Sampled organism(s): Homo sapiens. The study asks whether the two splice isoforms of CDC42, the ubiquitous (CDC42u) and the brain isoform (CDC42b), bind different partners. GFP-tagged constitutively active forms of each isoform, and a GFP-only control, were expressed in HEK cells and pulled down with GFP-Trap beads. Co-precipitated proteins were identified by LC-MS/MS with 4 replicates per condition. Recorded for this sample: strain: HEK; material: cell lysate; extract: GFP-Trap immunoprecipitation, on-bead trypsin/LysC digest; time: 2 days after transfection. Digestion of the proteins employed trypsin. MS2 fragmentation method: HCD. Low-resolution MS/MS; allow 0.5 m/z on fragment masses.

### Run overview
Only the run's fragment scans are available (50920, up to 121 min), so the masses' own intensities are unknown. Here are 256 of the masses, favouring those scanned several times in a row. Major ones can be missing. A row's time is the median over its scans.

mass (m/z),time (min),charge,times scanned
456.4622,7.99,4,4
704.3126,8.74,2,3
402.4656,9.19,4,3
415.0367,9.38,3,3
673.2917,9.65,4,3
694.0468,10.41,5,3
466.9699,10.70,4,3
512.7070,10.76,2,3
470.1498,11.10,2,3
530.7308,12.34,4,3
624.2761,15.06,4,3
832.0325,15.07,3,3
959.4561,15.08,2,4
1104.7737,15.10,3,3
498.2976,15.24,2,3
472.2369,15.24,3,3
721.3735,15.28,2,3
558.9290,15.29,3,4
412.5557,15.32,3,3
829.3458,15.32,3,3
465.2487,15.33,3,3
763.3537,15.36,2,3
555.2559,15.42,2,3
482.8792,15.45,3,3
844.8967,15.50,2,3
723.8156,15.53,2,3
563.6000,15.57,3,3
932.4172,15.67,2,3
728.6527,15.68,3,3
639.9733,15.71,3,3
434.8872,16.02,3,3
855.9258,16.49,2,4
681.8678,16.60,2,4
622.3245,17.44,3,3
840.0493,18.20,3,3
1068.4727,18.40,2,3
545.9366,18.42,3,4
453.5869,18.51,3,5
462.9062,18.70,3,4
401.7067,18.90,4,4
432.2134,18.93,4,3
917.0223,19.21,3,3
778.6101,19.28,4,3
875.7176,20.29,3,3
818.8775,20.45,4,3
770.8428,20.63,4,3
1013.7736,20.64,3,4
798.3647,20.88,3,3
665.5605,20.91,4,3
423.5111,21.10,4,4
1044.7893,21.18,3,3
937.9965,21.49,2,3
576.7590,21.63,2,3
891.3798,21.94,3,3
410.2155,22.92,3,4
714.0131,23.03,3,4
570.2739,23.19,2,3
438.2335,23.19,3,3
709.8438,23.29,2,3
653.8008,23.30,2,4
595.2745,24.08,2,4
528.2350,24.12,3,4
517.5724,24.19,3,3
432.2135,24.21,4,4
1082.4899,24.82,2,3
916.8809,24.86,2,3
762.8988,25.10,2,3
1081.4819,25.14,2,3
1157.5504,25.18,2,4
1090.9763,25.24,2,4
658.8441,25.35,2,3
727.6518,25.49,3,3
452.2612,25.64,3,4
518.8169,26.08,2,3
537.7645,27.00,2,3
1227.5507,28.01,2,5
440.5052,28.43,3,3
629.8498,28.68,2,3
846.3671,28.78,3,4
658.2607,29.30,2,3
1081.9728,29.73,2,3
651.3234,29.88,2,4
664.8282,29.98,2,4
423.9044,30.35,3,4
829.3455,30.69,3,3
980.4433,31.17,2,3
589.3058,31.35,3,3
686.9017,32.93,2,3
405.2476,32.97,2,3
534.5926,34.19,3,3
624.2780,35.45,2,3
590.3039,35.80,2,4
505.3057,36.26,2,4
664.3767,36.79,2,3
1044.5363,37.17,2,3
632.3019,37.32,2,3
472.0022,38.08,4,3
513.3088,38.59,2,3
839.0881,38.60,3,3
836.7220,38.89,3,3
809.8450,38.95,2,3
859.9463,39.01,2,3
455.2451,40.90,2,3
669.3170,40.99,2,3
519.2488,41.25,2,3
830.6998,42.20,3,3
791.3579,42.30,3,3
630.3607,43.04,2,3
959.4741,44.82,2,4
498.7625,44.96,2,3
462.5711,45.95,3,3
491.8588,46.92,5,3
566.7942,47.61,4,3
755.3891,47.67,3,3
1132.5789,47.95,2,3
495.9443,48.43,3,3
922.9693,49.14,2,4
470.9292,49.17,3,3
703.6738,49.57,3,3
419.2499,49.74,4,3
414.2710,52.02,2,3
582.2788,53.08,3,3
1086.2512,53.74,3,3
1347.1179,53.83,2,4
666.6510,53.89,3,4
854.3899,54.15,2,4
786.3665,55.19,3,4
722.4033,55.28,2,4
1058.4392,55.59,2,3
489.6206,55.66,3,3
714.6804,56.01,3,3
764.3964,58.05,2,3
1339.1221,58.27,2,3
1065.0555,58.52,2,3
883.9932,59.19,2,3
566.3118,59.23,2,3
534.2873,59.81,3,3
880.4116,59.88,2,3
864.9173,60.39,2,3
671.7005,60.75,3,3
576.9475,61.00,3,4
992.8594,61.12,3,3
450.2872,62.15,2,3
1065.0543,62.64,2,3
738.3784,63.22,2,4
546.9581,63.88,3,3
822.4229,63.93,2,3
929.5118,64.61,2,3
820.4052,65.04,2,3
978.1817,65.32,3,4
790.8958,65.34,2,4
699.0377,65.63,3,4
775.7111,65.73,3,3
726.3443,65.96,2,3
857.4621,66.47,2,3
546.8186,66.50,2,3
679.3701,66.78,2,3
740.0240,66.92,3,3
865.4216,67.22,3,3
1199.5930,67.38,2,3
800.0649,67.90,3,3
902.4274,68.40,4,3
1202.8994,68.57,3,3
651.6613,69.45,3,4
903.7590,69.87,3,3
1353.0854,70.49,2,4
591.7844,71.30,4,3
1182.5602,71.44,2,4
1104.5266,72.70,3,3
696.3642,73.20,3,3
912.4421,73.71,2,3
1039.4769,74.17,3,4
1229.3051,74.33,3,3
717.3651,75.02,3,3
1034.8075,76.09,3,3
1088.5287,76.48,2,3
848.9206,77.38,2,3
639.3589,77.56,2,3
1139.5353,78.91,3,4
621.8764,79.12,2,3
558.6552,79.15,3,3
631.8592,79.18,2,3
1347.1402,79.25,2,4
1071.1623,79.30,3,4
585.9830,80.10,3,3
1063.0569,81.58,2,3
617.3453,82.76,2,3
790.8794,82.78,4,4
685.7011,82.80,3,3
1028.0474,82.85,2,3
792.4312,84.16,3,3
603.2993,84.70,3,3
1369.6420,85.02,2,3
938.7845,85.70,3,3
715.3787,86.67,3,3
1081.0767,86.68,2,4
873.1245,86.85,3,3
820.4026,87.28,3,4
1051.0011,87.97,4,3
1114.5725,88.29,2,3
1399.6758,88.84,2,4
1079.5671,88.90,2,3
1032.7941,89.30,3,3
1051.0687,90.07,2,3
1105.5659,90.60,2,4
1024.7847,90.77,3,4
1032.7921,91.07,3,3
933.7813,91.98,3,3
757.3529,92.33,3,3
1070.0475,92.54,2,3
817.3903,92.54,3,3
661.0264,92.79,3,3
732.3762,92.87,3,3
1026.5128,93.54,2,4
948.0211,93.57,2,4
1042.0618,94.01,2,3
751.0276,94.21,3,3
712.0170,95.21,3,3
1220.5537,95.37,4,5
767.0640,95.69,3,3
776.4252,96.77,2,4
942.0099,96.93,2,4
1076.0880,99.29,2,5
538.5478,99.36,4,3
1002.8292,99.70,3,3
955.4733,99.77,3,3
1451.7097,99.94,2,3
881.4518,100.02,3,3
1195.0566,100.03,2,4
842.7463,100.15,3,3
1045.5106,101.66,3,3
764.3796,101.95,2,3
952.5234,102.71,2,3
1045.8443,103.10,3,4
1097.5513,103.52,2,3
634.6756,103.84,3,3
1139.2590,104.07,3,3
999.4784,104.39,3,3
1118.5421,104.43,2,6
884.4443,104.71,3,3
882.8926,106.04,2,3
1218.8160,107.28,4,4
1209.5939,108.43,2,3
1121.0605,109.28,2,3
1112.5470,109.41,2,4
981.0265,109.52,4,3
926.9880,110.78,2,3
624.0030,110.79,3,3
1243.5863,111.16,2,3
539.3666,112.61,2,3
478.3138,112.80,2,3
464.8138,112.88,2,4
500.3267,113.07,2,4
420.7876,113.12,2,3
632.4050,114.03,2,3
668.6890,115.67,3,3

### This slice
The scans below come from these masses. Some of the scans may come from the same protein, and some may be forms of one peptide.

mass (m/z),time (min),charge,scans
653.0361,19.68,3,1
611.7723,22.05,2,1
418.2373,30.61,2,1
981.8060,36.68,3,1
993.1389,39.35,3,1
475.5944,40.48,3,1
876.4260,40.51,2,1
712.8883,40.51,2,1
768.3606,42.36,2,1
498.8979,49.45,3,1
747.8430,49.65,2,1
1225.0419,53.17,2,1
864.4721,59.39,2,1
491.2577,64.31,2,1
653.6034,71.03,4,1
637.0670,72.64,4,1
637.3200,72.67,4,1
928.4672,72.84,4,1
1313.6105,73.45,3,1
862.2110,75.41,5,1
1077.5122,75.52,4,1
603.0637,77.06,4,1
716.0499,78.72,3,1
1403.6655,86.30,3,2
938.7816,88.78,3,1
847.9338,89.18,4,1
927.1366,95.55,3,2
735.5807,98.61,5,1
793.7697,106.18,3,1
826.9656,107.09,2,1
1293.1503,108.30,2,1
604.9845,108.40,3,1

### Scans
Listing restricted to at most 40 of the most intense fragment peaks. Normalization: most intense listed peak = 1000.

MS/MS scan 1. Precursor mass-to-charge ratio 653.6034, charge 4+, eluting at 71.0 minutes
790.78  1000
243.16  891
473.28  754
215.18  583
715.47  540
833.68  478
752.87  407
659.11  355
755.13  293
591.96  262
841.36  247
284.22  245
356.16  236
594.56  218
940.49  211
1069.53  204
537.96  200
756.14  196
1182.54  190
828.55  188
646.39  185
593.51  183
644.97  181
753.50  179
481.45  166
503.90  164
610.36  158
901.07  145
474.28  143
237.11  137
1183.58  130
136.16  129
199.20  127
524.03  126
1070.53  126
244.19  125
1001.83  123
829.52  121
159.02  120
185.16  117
Likeliest peptide: IEILWRPLTGHLLEVCQHPNSR
Confidence: 0.90
Source protein: Protein MON2 homolog (MON2, Q7Z3U7)
Assigned peaks:
473.28	y4
237.11	y4 2+
610.36	y5
841.36	y7
940.49	y8
1069.53	y9
1182.54	y10
591.96	y10 2+
901.07	y16 2+
752.87	y19 3+
790.78	y20 3+
833.68	y21 3+
243.16	b2
356.16	b3
659.11	b11 2+
715.47	b12 2+
1001.83	b17 2+
215.18	a2
159.02	imm(W)
474.28	y4 isotope
1070.53	y9 isotope
1183.58	y10 isotope

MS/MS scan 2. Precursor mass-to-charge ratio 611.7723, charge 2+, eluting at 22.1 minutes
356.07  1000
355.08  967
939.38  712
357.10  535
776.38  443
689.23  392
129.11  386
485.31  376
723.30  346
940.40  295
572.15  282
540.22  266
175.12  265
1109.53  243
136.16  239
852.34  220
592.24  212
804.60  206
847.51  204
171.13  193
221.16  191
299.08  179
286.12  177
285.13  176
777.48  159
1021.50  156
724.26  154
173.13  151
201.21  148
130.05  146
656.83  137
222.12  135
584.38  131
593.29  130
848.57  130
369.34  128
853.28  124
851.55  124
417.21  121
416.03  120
Likeliest peptide: LGLSESDENCR
Confidence: 0.90
Source protein: Ubiquitin carboxyl-terminal hydrolase 24 (USP24, Q9UPU5)
Assigned peaks:
175.12	y1
723.30	y6
852.34	y7
939.38	y8
1109.53	y10
171.13	b2
724.26	y6 isotope
853.28	y7 isotope
940.40	y8 isotope

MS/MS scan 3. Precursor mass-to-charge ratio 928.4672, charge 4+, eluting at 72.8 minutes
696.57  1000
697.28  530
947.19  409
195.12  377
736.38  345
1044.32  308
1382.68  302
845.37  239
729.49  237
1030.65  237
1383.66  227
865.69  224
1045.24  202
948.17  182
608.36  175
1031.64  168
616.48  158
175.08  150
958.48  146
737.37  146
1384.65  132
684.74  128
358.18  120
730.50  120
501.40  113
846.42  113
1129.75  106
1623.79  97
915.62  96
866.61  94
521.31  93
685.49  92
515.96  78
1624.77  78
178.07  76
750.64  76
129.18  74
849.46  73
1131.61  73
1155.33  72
Likeliest peptide: unknown

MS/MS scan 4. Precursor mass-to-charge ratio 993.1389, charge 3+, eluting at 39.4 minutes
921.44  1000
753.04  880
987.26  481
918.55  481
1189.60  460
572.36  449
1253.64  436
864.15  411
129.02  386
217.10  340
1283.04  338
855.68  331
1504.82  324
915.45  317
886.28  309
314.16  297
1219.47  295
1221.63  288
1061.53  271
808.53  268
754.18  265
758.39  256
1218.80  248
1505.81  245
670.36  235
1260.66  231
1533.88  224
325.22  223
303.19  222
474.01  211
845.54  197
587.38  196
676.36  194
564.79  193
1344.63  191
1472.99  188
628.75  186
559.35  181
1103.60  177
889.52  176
Likeliest peptide: SEPVKEESSELEQPFAQDTSSVGPDRK selected as M+1
Confidence: 0.80
Could also be: SEPVKEESSELEQ(+0.98)PFAQDTSSVGPDRK [0.10]
The extra dalton could be deamidation or an isotope peak.
Source protein: Scaffold attachment factor B1 (SAFB, Q15424) (or a close relative)
Assigned peaks (best match):
303.19	y2
572.36	y5
758.39	y7
845.54	y8
474.01	y9 2+
1061.53	y10
1189.60	y11
1260.66	y12
1504.82	y14
753.04	y14 2+
1218.80	y22 2+
1283.04	y23 2+
855.68	y23 3+
217.10	b2
314.16	b3
670.36	b6
886.28	b8
1344.63	b12
1505.81	y14 isotope

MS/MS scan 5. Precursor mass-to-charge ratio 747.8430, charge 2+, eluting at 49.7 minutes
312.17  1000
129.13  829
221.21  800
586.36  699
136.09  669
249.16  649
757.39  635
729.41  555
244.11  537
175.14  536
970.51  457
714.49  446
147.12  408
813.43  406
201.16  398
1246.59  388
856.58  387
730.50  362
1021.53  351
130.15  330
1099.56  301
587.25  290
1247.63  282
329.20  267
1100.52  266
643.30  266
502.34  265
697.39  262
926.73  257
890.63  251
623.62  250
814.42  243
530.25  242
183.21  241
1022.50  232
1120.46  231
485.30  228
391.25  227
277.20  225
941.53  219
Likeliest peptide: TFFENVNLCDHR
Confidence: 0.90
Source protein: Ubiquitin carboxyl-terminal hydrolase 24 (USP24, Q9UPU5)
Assigned peaks:
175.14	y1
312.17	y2
530.25	y4
643.30	y5
757.39	y6
856.58	y7
970.51	y8
1099.56	y9
1246.59	y10
697.39	y11 2+
249.16	b2
221.21	a2
1100.52	y9 isotope
1247.63	y10 isotope

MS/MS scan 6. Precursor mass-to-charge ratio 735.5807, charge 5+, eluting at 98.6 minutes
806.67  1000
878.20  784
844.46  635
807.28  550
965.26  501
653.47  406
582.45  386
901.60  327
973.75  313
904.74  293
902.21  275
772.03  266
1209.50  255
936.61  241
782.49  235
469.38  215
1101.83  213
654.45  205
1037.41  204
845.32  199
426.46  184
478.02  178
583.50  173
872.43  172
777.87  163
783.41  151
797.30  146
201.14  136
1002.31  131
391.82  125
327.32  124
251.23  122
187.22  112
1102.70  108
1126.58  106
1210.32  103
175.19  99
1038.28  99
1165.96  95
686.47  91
Likeliest peptide: HLAFLAESCATLSQEQHSQELLAELLTHLERR
Confidence: 0.90
Source protein: FAST kinase domain-containing protein 4 (TBRG4, Q969Z0)
Assigned peaks:
175.19	y1
797.30	y13 2+
904.74	y15 2+
1037.41	y17 2+
1101.83	y18 2+
1165.96	y19 2+
777.87	y19 3+
1209.50	y20 2+
806.67	y20 3+
844.46	y21 3+
878.20	y22 3+
901.60	y23 3+
965.26	y25 3+
251.23	b2
469.38	b4
582.45	b5
653.47	b6
327.32	b6 2+
782.49	b7
391.82	b7 2+
1126.58	b11-H2O
583.50	b5 isotope
654.45	b6 isotope
783.41	b7 isotope

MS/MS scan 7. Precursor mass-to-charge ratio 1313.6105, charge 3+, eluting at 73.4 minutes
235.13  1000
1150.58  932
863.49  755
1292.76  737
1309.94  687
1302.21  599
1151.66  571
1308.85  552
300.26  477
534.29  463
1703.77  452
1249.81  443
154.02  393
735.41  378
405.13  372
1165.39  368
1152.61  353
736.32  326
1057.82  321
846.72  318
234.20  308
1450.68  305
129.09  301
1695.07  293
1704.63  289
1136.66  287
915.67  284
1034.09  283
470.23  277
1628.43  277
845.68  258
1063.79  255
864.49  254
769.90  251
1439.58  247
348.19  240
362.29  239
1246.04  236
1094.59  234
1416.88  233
Likeliest peptide: SM(+15.99)IGEPTNFVHTAHVGSGDLFSGMNSVSSIQNQMQSK
Confidence: 0.99
Source protein: CDC42 small effector protein 2 (CDC42SE2, Q9NRR3)
Assigned peaks:
234.20	y2
362.29	y3
735.41	y6
863.49	y7
1150.58	y10
1249.81	y11
1450.68	y13
1703.77	y32 2+
235.13	b2
348.19	b3
405.13	b4
534.29	b5
769.90	b14 2+
1034.09	b20 2+
1302.21	b25 2+
129.09	y1-H2O
864.49	y7 isotope

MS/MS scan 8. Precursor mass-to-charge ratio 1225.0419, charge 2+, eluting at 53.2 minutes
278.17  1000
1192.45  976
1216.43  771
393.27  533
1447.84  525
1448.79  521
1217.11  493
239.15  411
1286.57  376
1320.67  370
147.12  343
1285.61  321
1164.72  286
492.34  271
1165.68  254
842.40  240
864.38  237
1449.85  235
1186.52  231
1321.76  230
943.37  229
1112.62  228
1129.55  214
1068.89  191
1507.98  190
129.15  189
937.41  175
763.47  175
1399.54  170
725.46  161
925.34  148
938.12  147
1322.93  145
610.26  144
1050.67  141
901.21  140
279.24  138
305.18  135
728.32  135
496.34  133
Likeliest peptide: HTQENCETWGVNGETGTLVDMK
Confidence: 0.90
Source protein: T-complex protein 1 subunit gamma (CCT3, P49368)
Assigned peaks:
147.12	y1
278.17	y2
393.27	y3
492.34	y4
763.47	y7
864.38	y8
1050.67	y10
1164.72	y11
1320.67	y13
239.15	b2
496.34	b4
610.26	b5
842.40	b7
943.37	b8
1129.55	b9
1186.52	b10
1285.61	b11
1399.54	b12
129.15	y1-H2O
925.34	b8-H2O
1216.43	precursor-H2O 2+
1165.68	y11 isotope
1321.76	y13 isotope

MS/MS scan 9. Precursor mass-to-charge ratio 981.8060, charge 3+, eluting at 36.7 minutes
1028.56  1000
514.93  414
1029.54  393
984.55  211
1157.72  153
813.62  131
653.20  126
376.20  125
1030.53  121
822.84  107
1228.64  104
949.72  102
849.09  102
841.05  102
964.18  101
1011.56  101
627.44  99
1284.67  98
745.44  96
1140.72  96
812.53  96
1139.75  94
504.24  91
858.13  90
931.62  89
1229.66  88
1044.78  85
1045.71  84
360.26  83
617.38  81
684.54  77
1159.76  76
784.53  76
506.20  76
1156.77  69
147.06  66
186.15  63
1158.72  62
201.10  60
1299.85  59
Likeliest peptide: IRLEDGQTADGQTEEAAEPGEQLQTQK selected as M+1
Confidence: 0.90
Source protein: tRNA-dihydrouridine(47) synthase [NAD(P)(+)]-like (DUS3L, Q96G46)
Assigned peaks:
147.06	y1
376.20	y3
504.24	y4
617.38	y5
745.44	y6
931.62	y8
1028.56	y9
514.93	y9 2+
1157.72	y10
1228.64	y11
1299.85	y12
627.44	b5
812.53	b7
984.55	b9
1156.77	b11
1284.67	b12
822.84	b15 2+
858.13	b16 2+
1011.56	y9-NH3
1140.72	y10-NH3
813.62	b15-H2O 2+
849.09	b16-H2O 2+
784.53	a7
1139.75	y10-H2O or b11-NH3
1029.54	y9 isotope
1229.66	y11 isotope

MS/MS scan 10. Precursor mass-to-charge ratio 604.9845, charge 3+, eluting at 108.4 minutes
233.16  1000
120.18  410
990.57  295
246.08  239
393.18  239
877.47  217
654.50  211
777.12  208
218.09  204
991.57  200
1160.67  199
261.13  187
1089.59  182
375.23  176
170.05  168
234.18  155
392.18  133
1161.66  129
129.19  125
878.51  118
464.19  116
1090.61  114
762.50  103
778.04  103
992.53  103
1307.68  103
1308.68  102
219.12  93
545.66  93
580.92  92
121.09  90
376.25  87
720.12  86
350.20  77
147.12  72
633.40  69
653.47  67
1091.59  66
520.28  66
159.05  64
Likeliest peptide: FINMFAVLDELKNMK
Confidence: 0.99
Source protein: Cytoplasmic FMR1-interacting protein 1 (CYFIP1, Q7L576) (or a close relative)
Assigned peaks:
147.12	y1
392.18	y3
520.28	y4
633.40	y5
762.50	y6
877.47	y7
990.57	y8
1089.59	y9
545.66	y9 2+
1160.67	y10
580.92	y10 2+
1307.68	y11
654.50	y11 2+
720.12	y12 2+
777.12	y13 2+
375.23	b3
653.47	b5
129.19	y1-H2O
233.16	a2
261.13	b2 or y2-NH3
120.18	imm(F)
878.51	y7 isotope
991.57	y8 isotope
1090.61	y9 isotope
1161.66	y10 isotope
1308.68	y11 isotope

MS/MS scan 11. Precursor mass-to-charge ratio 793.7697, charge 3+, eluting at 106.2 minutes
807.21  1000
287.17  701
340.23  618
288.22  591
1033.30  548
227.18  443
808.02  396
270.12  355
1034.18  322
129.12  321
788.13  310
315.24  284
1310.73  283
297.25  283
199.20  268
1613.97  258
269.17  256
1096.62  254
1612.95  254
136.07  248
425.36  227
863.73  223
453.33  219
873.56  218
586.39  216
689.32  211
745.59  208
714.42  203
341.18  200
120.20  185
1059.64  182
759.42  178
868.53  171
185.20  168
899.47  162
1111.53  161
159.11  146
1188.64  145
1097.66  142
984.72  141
Likeliest peptide: QWPELIPTLIESVKVQDDLR
Confidence: 0.90
Source protein: Importin-11 (IPO11, Q9UI26)
Assigned peaks:
873.56	y7
1059.64	y9
1188.64	y10
1612.95	y14
807.21	y14 2+
863.73	y15 2+
984.72	y17 2+
1033.30	y18 2+
689.32	y18 3+
315.24	b2
270.12	y2-H2O
297.25	b2-H2O
287.17	a2
788.13	precursor-H2O 3+
159.11	imm(W)
1613.97	y14 isotope

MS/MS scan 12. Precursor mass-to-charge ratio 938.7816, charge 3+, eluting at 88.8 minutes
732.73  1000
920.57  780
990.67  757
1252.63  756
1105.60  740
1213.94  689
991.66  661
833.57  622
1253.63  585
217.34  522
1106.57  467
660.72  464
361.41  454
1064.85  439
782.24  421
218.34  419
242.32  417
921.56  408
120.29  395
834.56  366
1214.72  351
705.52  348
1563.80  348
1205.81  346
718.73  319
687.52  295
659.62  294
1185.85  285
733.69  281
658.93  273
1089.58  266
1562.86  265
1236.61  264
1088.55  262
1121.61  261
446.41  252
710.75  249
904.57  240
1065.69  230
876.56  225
Likeliest peptide: SGPFGQVFRPDNFIFGQCGAGNNWAK
Confidence: 0.90
Source protein: Tubulin beta-8 chain (TUBB8, Q3ZCM7)
Assigned peaks:
920.57	y9
1105.60	y11
1252.63	y12
1213.94	y22 2+
242.32	b3
446.41	b5
1562.86	b14
782.24	b14 2+
1088.55	y11-NH3
990.67	b18-H2O 2+
120.29	imm(F)
921.56	y9 isotope
1106.57	y11 isotope
1253.63	y12 isotope

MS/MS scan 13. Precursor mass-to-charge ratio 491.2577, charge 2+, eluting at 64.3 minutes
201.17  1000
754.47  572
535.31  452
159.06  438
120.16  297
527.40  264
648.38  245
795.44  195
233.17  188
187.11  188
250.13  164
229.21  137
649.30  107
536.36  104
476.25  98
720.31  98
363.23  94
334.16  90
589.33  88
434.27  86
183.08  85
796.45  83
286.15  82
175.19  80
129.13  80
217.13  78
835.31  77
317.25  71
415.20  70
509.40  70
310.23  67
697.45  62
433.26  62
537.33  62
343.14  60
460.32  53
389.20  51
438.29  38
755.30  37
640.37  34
Likeliest peptide: DAFITAICK
Confidence: 0.90
Source protein: Protein MON2 homolog (MON2, Q7Z3U7)
Assigned peaks:
250.13	y2
363.23	y3
434.27	y4
535.31	y5
648.38	y6
795.44	y7
187.11	b2
334.16	b3
835.31	b8
129.13	y1-H2O
233.17	y2-NH3
389.20	y7-H2O 2+
159.06	a2
120.16	imm(F)
536.36	y5 isotope
649.30	y6 isotope
796.45	y7 isotope

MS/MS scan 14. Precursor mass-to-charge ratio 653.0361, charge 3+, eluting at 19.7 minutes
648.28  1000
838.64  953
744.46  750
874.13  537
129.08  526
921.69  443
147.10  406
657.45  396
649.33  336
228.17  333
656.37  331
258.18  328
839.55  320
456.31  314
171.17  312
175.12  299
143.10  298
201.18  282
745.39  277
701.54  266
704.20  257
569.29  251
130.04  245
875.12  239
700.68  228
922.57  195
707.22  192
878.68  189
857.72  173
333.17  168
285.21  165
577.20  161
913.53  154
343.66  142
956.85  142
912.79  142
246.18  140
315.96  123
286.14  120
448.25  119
Likeliest peptide: CPGPTAGLTRLSLAYLPVK
Confidence: 0.90
Source protein: Lutropin-choriogonadotropic hormone receptor (LHCGR, P22888)
Assigned peaks:
147.10	y1
246.18	y2
201.18	b2
258.18	b3
129.08	y1-H2O
228.17	y2-H2O
707.22	y13-H2O 2+
456.31	b5 or y4

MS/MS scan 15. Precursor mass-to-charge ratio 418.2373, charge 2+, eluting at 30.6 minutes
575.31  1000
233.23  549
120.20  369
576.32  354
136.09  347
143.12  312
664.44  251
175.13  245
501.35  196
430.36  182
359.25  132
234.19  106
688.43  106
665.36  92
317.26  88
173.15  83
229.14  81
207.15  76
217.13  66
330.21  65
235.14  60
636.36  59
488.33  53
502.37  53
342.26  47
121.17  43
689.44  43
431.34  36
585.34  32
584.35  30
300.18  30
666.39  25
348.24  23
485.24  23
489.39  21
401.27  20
Likeliest peptide: FISELAR
Confidence: 0.90
Source protein: Cytoplasmic FMR1-interacting protein 1 (CYFIP1, Q7L576) (or a close relative)
Assigned peaks:
175.13	y1
359.25	y3
488.33	y4
575.31	y5
688.43	y6
348.24	b3
229.14	y2-NH3
342.26	y3-NH3
330.21	b3-H2O
233.23	a2
489.39	y4 isotope
576.32	y5 isotope
689.44	y6 isotope

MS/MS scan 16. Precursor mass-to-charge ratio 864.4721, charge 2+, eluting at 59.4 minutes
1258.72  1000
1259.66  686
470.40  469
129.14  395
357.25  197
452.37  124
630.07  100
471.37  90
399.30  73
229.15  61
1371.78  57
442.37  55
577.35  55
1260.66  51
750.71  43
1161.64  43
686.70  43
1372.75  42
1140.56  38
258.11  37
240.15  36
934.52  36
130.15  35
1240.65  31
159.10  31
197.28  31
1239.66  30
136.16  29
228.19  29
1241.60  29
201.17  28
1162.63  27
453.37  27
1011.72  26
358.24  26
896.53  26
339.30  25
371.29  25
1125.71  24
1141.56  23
Likeliest peptide: VEKIPGGIIEDSCVLR
Confidence: 0.90
Source protein: T-complex protein 1 subunit gamma (CCT3, P49368)
Assigned peaks:
577.35	y5
934.52	y8
1161.64	y11
1258.72	y12
630.07	y12 2+
1371.78	y13
229.15	b2
357.25	b3
470.40	b4
1240.65	y12-H2O
339.30	b3-H2O
452.37	b4-H2O
201.17	a2
442.37	a4
358.24	b3 isotope
471.37	b4 isotope
1162.63	y11 isotope
1259.66	y12 isotope
1372.75	y13 isotope

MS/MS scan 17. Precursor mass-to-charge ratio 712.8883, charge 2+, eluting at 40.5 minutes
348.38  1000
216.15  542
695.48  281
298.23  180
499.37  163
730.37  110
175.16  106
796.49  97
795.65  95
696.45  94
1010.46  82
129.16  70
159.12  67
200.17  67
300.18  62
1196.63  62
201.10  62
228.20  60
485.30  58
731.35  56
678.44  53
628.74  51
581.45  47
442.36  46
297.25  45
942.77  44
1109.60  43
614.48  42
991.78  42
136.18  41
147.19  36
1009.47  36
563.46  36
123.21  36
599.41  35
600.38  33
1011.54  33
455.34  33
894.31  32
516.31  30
Likeliest peptide: LGELCVDPRPAVR
Confidence: 0.90
Source protein: Protein MON2 homolog (MON2, Q7Z3U7)
Assigned peaks:
175.16	y1
442.36	y4
695.48	y6
348.38	y6 2+
455.34	y8 2+
563.46	y10 2+
300.18	b3
516.31	b5
730.37	b7
581.45	y5-NH3
678.44	y6-NH3
696.45	y6 isotope
731.35	b7 isotope

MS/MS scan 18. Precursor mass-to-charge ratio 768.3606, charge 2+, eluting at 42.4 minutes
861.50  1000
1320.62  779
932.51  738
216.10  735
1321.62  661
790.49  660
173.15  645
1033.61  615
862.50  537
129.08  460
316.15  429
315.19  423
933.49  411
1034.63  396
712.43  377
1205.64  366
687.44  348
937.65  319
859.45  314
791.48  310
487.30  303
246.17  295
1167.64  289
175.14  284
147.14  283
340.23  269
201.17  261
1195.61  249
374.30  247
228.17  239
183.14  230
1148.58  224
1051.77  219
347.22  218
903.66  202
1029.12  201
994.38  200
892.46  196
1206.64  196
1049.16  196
Likeliest peptide: SQDGDTAACSLIQAR
Confidence: 0.90
Source protein: Integrator complex subunit 1 (INTS1, Q8N201)
Assigned peaks:
175.14	y1
246.17	y2
374.30	y3
487.30	y4
687.44	y6
790.49	y7
861.50	y8
932.51	y9
1033.61	y10
1148.58	y11
1205.64	y12
1320.62	y13
216.10	b2
228.17	y2-H2O
791.48	y7 isotope
862.50	y8 isotope
933.49	y9 isotope
1034.63	y10 isotope
1206.64	y12 isotope
1321.62	y13 isotope

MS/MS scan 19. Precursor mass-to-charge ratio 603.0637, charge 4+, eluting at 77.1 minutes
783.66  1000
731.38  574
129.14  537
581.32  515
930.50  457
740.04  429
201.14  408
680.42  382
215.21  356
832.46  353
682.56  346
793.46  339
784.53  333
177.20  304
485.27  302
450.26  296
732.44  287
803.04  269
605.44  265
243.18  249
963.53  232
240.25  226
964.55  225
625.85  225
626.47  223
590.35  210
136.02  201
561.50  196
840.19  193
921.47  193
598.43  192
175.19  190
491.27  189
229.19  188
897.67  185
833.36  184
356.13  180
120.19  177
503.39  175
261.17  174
Likeliest peptide: EKGSTLDLSDLEAEKLVMFQR
Confidence: 0.99
Source protein: Stearoyl-CoA desaturase (SCD, O00767)
Assigned peaks:
175.19	y1
450.26	y3
581.32	y4
680.42	y5
793.46	y6
921.47	y7
561.50	y9 2+
625.85	y10 2+
682.56	y11 2+
740.04	y12 2+
783.66	y13 2+
840.19	y14 2+
897.67	y15 2+
503.39	b5
731.38	b7
240.25	b2-H2O
485.27	b5-H2O
120.19	imm(F)
732.44	b7 isotope

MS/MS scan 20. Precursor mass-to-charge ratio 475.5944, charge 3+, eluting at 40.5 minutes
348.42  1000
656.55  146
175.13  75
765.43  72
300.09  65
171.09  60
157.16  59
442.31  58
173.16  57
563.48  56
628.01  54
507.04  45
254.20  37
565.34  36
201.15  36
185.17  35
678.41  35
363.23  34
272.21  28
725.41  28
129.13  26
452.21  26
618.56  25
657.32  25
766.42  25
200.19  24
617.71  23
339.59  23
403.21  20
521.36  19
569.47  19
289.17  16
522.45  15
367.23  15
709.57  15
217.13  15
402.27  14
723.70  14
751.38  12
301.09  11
The same neutral mass as scan 17, in a different charge state and at about the same time. The peaks in common include that scan's b3, y1, y4, y6 2+ and y10 2+.
Likeliest peptide: LGELCVDPRPAVR
Confidence: 0.90
Source protein: Protein MON2 homolog (MON2, Q7Z3U7)
Assigned peaks:
175.13	y1
173.16	y3 2+
442.31	y4
348.42	y6 2+
507.04	y9 2+
563.48	y10 2+
628.01	y11 2+
656.55	y12 2+
171.09	b2
300.09	b3
157.16	y1-H2O
272.21	a3

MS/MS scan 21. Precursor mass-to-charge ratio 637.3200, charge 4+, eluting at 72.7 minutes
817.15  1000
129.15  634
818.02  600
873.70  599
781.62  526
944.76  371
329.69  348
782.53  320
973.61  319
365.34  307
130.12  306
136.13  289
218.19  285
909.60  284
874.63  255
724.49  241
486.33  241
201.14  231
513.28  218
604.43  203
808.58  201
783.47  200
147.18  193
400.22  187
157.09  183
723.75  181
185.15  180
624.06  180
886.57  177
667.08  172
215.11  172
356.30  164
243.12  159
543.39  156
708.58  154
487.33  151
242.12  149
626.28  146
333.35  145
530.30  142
Likeliest peptide: QCANLQAAIADAEQRGEMALKDAK selected as M+1
Confidence: 0.90
Source protein: Keratin, type II cytoskeletal 6B (KRT6B, P04259) (or a close relative), a common contaminant
Assigned peaks:
147.18	y1
218.19	y2
333.35	y3
723.75	y13 2+
781.62	y14 2+
817.15	y15 2+
873.70	y16 2+
944.76	y18 2+
530.30	b5
329.69	b6 2+
365.34	b7 2+
129.15	y1-H2O
201.14	y2-NH3
215.11	b2-NH3
400.22	b4-NH3
513.28	b5-NH3
624.06	y11 2+ or y18-H2O 3+

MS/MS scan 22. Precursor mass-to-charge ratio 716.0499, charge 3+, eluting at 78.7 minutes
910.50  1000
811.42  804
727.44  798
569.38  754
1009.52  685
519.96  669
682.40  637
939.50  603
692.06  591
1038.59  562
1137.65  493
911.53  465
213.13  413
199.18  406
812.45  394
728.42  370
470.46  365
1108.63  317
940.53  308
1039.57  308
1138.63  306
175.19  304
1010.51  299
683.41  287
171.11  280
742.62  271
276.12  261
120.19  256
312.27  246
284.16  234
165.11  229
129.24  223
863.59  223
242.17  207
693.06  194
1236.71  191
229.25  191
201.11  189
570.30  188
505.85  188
Likeliest peptide: TIREVQPDVVVVELCQYR
Confidence: 0.90
Source protein: TraB domain-containing protein (TRABD, Q9H4I3)
Assigned peaks:
175.19	y1
682.40	y5
811.42	y6
910.50	y7
1009.52	y8
1108.63	y9
727.44	b6
939.50	b8
470.46	b8 2+
1038.59	b9
519.96	b9 2+
1137.65	b10
1236.71	b11
569.38	y4 or b10 2+
683.41	y5 isotope
728.42	b6 isotope
812.45	y6 isotope
911.53	y7 isotope
940.53	b8 isotope
1010.51	y8 isotope
1039.57	b9 isotope
1138.63	b10 isotope

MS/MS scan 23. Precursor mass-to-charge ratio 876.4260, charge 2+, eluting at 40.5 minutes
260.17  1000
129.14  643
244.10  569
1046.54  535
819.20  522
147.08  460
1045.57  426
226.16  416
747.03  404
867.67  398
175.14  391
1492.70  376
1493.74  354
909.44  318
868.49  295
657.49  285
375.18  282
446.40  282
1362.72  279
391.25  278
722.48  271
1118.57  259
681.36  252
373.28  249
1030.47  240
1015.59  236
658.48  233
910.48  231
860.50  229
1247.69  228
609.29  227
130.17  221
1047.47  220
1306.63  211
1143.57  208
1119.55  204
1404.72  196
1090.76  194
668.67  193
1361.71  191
Likeliest peptide: DKFNECGHVLYADIK
Confidence: 0.90
Source protein: Heterogeneous nuclear ribonucleoprotein M (HNRNPM, P52272)
Assigned peaks:
147.08	y1
260.17	y2
375.18	y3
446.40	y4
609.29	y5
722.48	y6
1015.59	y9
1118.57	y10
1247.69	y11
1361.71	y12
681.36	y12 2+
819.20	y14 2+
244.10	b2
391.25	b3
1030.47	b9
1143.57	b10
1306.63	b11
1492.70	b13
747.03	b13 2+
129.14	y1-H2O
226.16	b2-H2O
373.28	b3-H2O
867.67	precursor-H2O 2+
1119.55	y10 isotope
1493.74	b13 isotope

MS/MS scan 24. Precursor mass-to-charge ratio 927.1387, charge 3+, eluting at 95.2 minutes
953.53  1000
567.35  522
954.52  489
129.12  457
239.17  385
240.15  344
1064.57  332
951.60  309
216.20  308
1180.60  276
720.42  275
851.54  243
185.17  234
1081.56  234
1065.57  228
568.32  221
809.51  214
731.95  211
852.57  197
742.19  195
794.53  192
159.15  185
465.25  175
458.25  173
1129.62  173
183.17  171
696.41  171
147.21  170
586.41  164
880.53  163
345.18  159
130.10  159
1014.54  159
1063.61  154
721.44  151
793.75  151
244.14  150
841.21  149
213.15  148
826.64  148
Likeliest peptide: NTEILAALKENSSEVVQPFLMGCGTK
Confidence: 0.90
Source protein: Protein MON2 homolog (MON2, Q7Z3U7)
Assigned peaks:
147.21	y1
465.25	y5
953.53	y9
1081.56	y10
1180.60	y11
216.20	b2
345.18	b3
458.25	b4
826.64	b8
129.12	y1-H2O
1063.61	y10-H2O
809.51	b8-NH3
841.21	b16-H2O 2+

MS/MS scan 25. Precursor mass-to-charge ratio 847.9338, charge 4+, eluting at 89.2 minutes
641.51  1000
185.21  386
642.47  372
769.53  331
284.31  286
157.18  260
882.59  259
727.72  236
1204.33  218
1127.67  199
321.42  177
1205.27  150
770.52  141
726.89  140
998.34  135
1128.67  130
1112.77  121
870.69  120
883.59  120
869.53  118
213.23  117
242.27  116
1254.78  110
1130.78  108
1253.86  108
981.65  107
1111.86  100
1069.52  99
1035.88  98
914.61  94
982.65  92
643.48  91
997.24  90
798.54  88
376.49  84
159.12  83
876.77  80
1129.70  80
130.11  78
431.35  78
Likeliest peptide: ALVLGGFAHMDTETKQQYWTEVLQPLQQR selected as M+1
Confidence: 0.80
Could also be: none of these [0.20]
Source protein: Exportin-4 (XPO4, Q9C0E2), if the peptide is right
Assigned peaks:
431.35	y3
641.51	y5
321.42	y5 2+
769.53	y6
882.59	y7
981.65	y8
1035.88	y26 3+
185.21	b2
284.31	b3
1112.77	b11
914.61	b17 2+
1204.33	b21 2+
1253.86	b22 2+
1130.78	b20-H2O 2+
157.18	a2 or y1-H2O
159.12	imm(W)
642.47	y5 isotope
770.52	y6 isotope
883.59	y7 isotope

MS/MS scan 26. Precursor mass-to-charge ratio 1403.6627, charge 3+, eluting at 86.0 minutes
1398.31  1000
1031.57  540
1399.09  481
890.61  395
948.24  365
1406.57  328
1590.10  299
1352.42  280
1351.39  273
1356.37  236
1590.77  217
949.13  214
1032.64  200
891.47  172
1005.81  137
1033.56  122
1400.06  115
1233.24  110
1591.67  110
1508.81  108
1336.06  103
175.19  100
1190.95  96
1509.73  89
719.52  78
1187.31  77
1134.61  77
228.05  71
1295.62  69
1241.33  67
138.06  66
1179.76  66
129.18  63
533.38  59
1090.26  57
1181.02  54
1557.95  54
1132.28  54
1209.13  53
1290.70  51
Likeliest peptide: NLTANGVASREEEEISELQEDDRDQFSDQLASVGMLGR
Confidence: 0.90
Source protein: Exportin-4 (XPO4, Q9C0E2)
Assigned peaks:
175.19	y1
533.38	y5
719.52	y7
1031.57	y10
1508.81	y14
890.61	y16 2+
948.24	y17 2+
1005.81	y18 2+
1190.95	y21 2+
228.05	b2
1351.39	b24 2+
1590.10	b28 2+
1406.57	b25-H2O 2+ or b25-NH3 2+
1032.64	y10 isotope
1509.73	y14 isotope

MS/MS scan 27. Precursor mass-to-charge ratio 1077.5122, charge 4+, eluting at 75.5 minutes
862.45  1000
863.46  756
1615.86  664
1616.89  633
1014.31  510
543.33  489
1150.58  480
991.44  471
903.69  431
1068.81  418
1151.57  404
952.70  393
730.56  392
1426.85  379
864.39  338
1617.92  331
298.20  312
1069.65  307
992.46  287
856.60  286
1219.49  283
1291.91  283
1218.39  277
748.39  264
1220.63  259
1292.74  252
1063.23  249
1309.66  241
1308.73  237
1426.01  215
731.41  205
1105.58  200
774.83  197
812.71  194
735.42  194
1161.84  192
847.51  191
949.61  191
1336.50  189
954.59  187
Against scan 7, this peptide measures about 368.21 Da heavier. Recurring here: that scan's y6 and y10. Shifted by that mass, divided by the ion's charge: scan 7's b20 2+ to 1218.39 (b23 2+ here).
Likeliest peptide: IDRSMIGEPTNFVHTAHVGSGDLFSGMNSVSSIQNQMQSK
Confidence: 0.90
Source protein: CDC42 small effector protein 2 (CDC42SE2, Q9NRR3)
Assigned peaks:
735.42	y6
1063.23	y9
1150.58	y10
1336.50	y12
1161.84	b22 2+
774.83	b22 3+
1218.39	b23 2+
812.71	b23 3+
1291.91	b24 2+
991.44	b28 3+

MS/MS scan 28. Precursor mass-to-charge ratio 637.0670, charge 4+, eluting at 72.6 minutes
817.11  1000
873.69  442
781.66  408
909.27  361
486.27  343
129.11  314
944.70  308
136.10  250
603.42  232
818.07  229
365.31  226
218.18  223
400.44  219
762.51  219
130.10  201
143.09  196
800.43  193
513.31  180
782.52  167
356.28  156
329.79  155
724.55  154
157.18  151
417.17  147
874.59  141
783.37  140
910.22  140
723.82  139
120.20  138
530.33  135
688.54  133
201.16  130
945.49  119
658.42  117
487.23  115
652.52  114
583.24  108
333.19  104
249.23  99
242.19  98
Likeliest peptide: QCANLQAAIADAEQRGEMALKDAK
Confidence: 0.90
Source protein: Keratin, type II cytoskeletal 6B (KRT6B, P04259) (or a close relative), a common contaminant
Assigned peaks:
218.18	y2
333.19	y3
688.54	y12 2+
723.82	y13 2+
781.66	y14 2+
817.11	y15 2+
873.69	y16 2+
909.27	y17 2+
944.70	y18 2+
417.17	b4
530.33	b5
658.42	b6
800.43	b8
129.11	y1-H2O
201.16	y2-NH3
513.31	b5-NH3

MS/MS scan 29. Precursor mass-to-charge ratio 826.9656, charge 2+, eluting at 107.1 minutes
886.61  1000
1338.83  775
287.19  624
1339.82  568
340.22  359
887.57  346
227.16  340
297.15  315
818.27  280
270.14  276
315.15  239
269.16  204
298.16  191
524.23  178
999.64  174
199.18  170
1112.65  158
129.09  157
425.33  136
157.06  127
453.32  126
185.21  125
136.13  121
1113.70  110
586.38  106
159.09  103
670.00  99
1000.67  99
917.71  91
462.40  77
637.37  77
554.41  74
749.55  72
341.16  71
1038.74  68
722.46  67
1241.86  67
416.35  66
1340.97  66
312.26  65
Relative to scan 11, the neutral mass is about 726.37 Da lighter. The peaks in common include that scan's b2. Shifted by that mass, divided by the ion's charge: scan 11's y10 to 462.40 (y4 here), y14 to 886.61 (y8 here), y18 2+ to 670.00 (y12 2+ here).
Likeliest peptide: QWPELIPTLIESVK
Confidence: 0.90
Source protein: Importin-11 (IPO11, Q9UI26)
Assigned peaks:
462.40	y4
886.61	y8
999.64	y9
1112.65	y10
1241.86	y11
1338.83	y12
670.00	y12 2+
315.15	b2
129.09	y1-H2O
297.15	b2-H2O
524.23	b4-NH3
637.37	b5-NH3
749.55	b6-H2O
287.19	a2
818.27	precursor-H2O 2+
159.09	imm(W)
887.57	y8 isotope
1000.67	y9 isotope
1113.70	y10 isotope
1339.82	y12 isotope

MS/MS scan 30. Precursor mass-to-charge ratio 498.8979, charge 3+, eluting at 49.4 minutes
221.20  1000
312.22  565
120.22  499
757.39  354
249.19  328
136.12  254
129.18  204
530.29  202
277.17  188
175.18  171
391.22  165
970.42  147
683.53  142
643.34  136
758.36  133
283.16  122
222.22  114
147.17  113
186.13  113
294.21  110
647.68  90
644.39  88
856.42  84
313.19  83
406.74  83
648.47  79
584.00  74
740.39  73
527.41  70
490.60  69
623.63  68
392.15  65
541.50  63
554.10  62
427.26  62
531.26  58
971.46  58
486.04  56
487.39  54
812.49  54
Same neutral mass as scan 5, at another charge and at about the same time. The peaks in common include that scan's b2, y1, y2, y4, y5, y6, y7 and y8.
Likeliest peptide: TFFENVNLCDHR
Confidence: 0.90
Source protein: Ubiquitin carboxyl-terminal hydrolase 24 (USP24, Q9UPU5)
Assigned peaks:
175.18	y1
312.22	y2
427.26	y3
530.29	y4
643.34	y5
757.39	y6
856.42	y7
970.42	y8
486.04	y8 2+
249.19	b2
294.21	y2-H2O
740.39	y6-NH3
541.50	y9-H2O 2+
221.20	a2
120.22	imm(F)
531.26	y4 isotope
758.36	y6 isotope
971.46	y8 isotope

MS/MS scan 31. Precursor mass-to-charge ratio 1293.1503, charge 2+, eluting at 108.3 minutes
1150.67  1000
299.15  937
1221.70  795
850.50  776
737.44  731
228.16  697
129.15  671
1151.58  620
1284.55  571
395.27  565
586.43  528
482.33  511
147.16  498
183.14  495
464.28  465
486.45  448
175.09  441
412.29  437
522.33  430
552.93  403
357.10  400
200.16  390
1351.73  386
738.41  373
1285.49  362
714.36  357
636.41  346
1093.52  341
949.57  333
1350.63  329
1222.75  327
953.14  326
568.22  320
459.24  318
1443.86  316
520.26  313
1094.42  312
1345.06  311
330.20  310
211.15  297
Likeliest peptide: QVALSFAQDFQEAGGSVLTNFEVK
Confidence: 0.99
Source protein: L-2-hydroxyglutarate dehydrogenase, mitochondrial (L2HGDH, Q9H9P8)
Assigned peaks:
147.16	y1
522.33	y4
636.41	y5
737.44	y6
850.50	y7
949.57	y8
1093.52	y10
1150.67	y11
1221.70	y12
1350.63	y13
228.16	b2
299.15	b3
412.29	b4
129.15	y1-H2O
211.15	b2-NH3
395.27	b4-NH3
482.33	b5-NH3
200.16	a2
1284.55	precursor-H2O 2+
738.41	y6 isotope
1151.58	y11 isotope
1222.75	y12 isotope

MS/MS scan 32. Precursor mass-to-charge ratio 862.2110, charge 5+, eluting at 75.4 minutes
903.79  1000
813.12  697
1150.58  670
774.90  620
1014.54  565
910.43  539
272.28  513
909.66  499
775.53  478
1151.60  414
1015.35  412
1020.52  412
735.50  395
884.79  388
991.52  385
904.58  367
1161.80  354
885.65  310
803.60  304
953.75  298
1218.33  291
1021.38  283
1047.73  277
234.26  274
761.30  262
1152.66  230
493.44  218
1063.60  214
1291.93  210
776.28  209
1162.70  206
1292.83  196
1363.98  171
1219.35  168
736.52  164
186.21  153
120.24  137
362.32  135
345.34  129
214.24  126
The same neutral mass as scan 27, at another charge and at about the same time. Recurring here: scan 27's b22 2+, b22 3+, b23 2+, b24 2+, b28 3+, y6, y9 and y10.
Likeliest peptide: IDRSMIGEPTNFVHTAHVGSGDLFSGMNSVSSIQNQMQSK
Confidence: 0.90
Source protein: CDC42 small effector protein 2 (CDC42SE2, Q9NRR3)
Assigned peaks:
234.26	y2
362.32	y3
493.44	y4
735.50	y6
1063.60	y9
1150.58	y10
1161.80	b22 2+
774.90	b22 3+
1218.33	b23 2+
1291.93	b24 2+
1363.98	b26 2+
909.66	b26 3+
991.52	b28 3+
1020.52	b29 3+
345.34	y3-NH3
120.24	imm(F)
736.52	y6 isotope

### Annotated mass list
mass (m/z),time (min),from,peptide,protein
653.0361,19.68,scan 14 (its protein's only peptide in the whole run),CPGPTAGLTRLSLAYLPVK,LHCGR (rests on one peptide)
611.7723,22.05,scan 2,LGLSESDENCR,USP24
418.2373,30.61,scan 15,FISELAR,CYFIP1 (or a close relative)
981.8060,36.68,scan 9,IRLEDGQTADGQTEEAAEPGEQLQTQK selected as M+1,DUS3L
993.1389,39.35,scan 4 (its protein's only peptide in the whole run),SEPVKEESSELEQPFAQDTSSVGPDRK selected as M+1 (uncertain),SAFB (or a close relative) (rests on one peptide)
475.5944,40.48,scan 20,LGELCVDPRPAVR,MON2
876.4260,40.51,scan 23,DKFNECGHVLYADIK,HNRNPM
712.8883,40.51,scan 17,LGELCVDPRPAVR,MON2
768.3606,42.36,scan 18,SQDGDTAACSLIQAR,INTS1
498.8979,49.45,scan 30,TFFENVNLCDHR,USP24
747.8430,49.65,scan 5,TFFENVNLCDHR,USP24
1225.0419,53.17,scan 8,HTQENCETWGVNGETGTLVDMK,CCT3
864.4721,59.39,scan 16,VEKIPGGIIEDSCVLR,CCT3
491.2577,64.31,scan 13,DAFITAICK,MON2
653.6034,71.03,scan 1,IEILWRPLTGHLLEVCQHPNSR,MON2
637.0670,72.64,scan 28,QCANLQAAIADAEQRGEMALKDAK,"KRT6B (or a close relative), a contaminant"
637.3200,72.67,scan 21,QCANLQAAIADAEQRGEMALKDAK selected as M+1,"KRT6B (or a close relative), a contaminant"
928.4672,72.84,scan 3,unknown,-
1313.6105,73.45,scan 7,SM(+15.99)IGEPTNFVHTAHVGSGDLFSGMNSVSSIQNQMQSK,CDC42SE2
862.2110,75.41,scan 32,IDRSMIGEPTNFVHTAHVGSGDLFSGMNSVSSIQNQMQSK,CDC42SE2
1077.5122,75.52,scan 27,IDRSMIGEPTNFVHTAHVGSGDLFSGMNSVSSIQNQMQSK,CDC42SE2
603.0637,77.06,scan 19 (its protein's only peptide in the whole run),EKGSTLDLSDLEAEKLVMFQR,SCD (rests on one peptide)
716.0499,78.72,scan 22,TIREVQPDVVVVELCQYR,TRABD
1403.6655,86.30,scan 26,NLTANGVASREEEEISELQEDDRDQFSDQLASVGMLGR,XPO4
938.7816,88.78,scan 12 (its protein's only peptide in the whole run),SGPFGQVFRPDNFIFGQCGAGNNWAK,TUBB8 (rests on one peptide)
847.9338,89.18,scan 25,ALVLGGFAHMDTETKQQYWTEVLQPLQQR selected as M+1 (uncertain),"XPO4, if the peptide is right"
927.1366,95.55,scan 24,NTEILAALKENSSEVVQPFLMGCGTK,MON2
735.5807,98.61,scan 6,HLAFLAESCATLSQEQHSQELLAELLTHLERR,TBRG4
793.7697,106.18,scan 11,QWPELIPTLIESVKVQDDLR,IPO11
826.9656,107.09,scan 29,QWPELIPTLIESVK,IPO11
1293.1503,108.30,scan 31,QVALSFAQDFQEAGGSVLTNFEVK,L2HGDH
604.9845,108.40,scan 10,FINMFAVLDELKNMK,CYFIP1 (or a close relative)

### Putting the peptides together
- Scans 1, 13, 17, 20 and 24: 4 peptides of Protein MON2 homolog (MON2, Q7Z3U7). These scans cover residues 53-78, 602-610, 809-830 and 1029-1041 of its 1717 residues.
- Scans 2, 5 and 30: 2 peptides of Ubiquitin carboxyl-terminal hydrolase 24 (USP24, Q9UPU5). These scans cover residues 163-173 and 794-805 of its 2620 residues.
- Scans 7, 27 and 32: 2 peptides of CDC42 small effector protein 2 (CDC42SE2, Q9NRR3). These scans cover residues 24-63 of its 84 residues.
- Scans 8 and 16: 2 peptides of T-complex protein 1 subunit gamma (CCT3, P49368). These scans cover residues 201-216 and 470-491 of its 545 residues.
- Scans 10 and 15: 2 peptides of Cytoplasmic FMR1-interacting protein 1 (CYFIP1, Q7L576). These scans cover residues 164-178 and 359-365 of its 1253 residues. Each could also come from a close relative.
- Scans 11 and 29: 2 peptides of Importin-11 (IPO11, Q9UI26). These scans cover residues 124-143 of its 975 residues.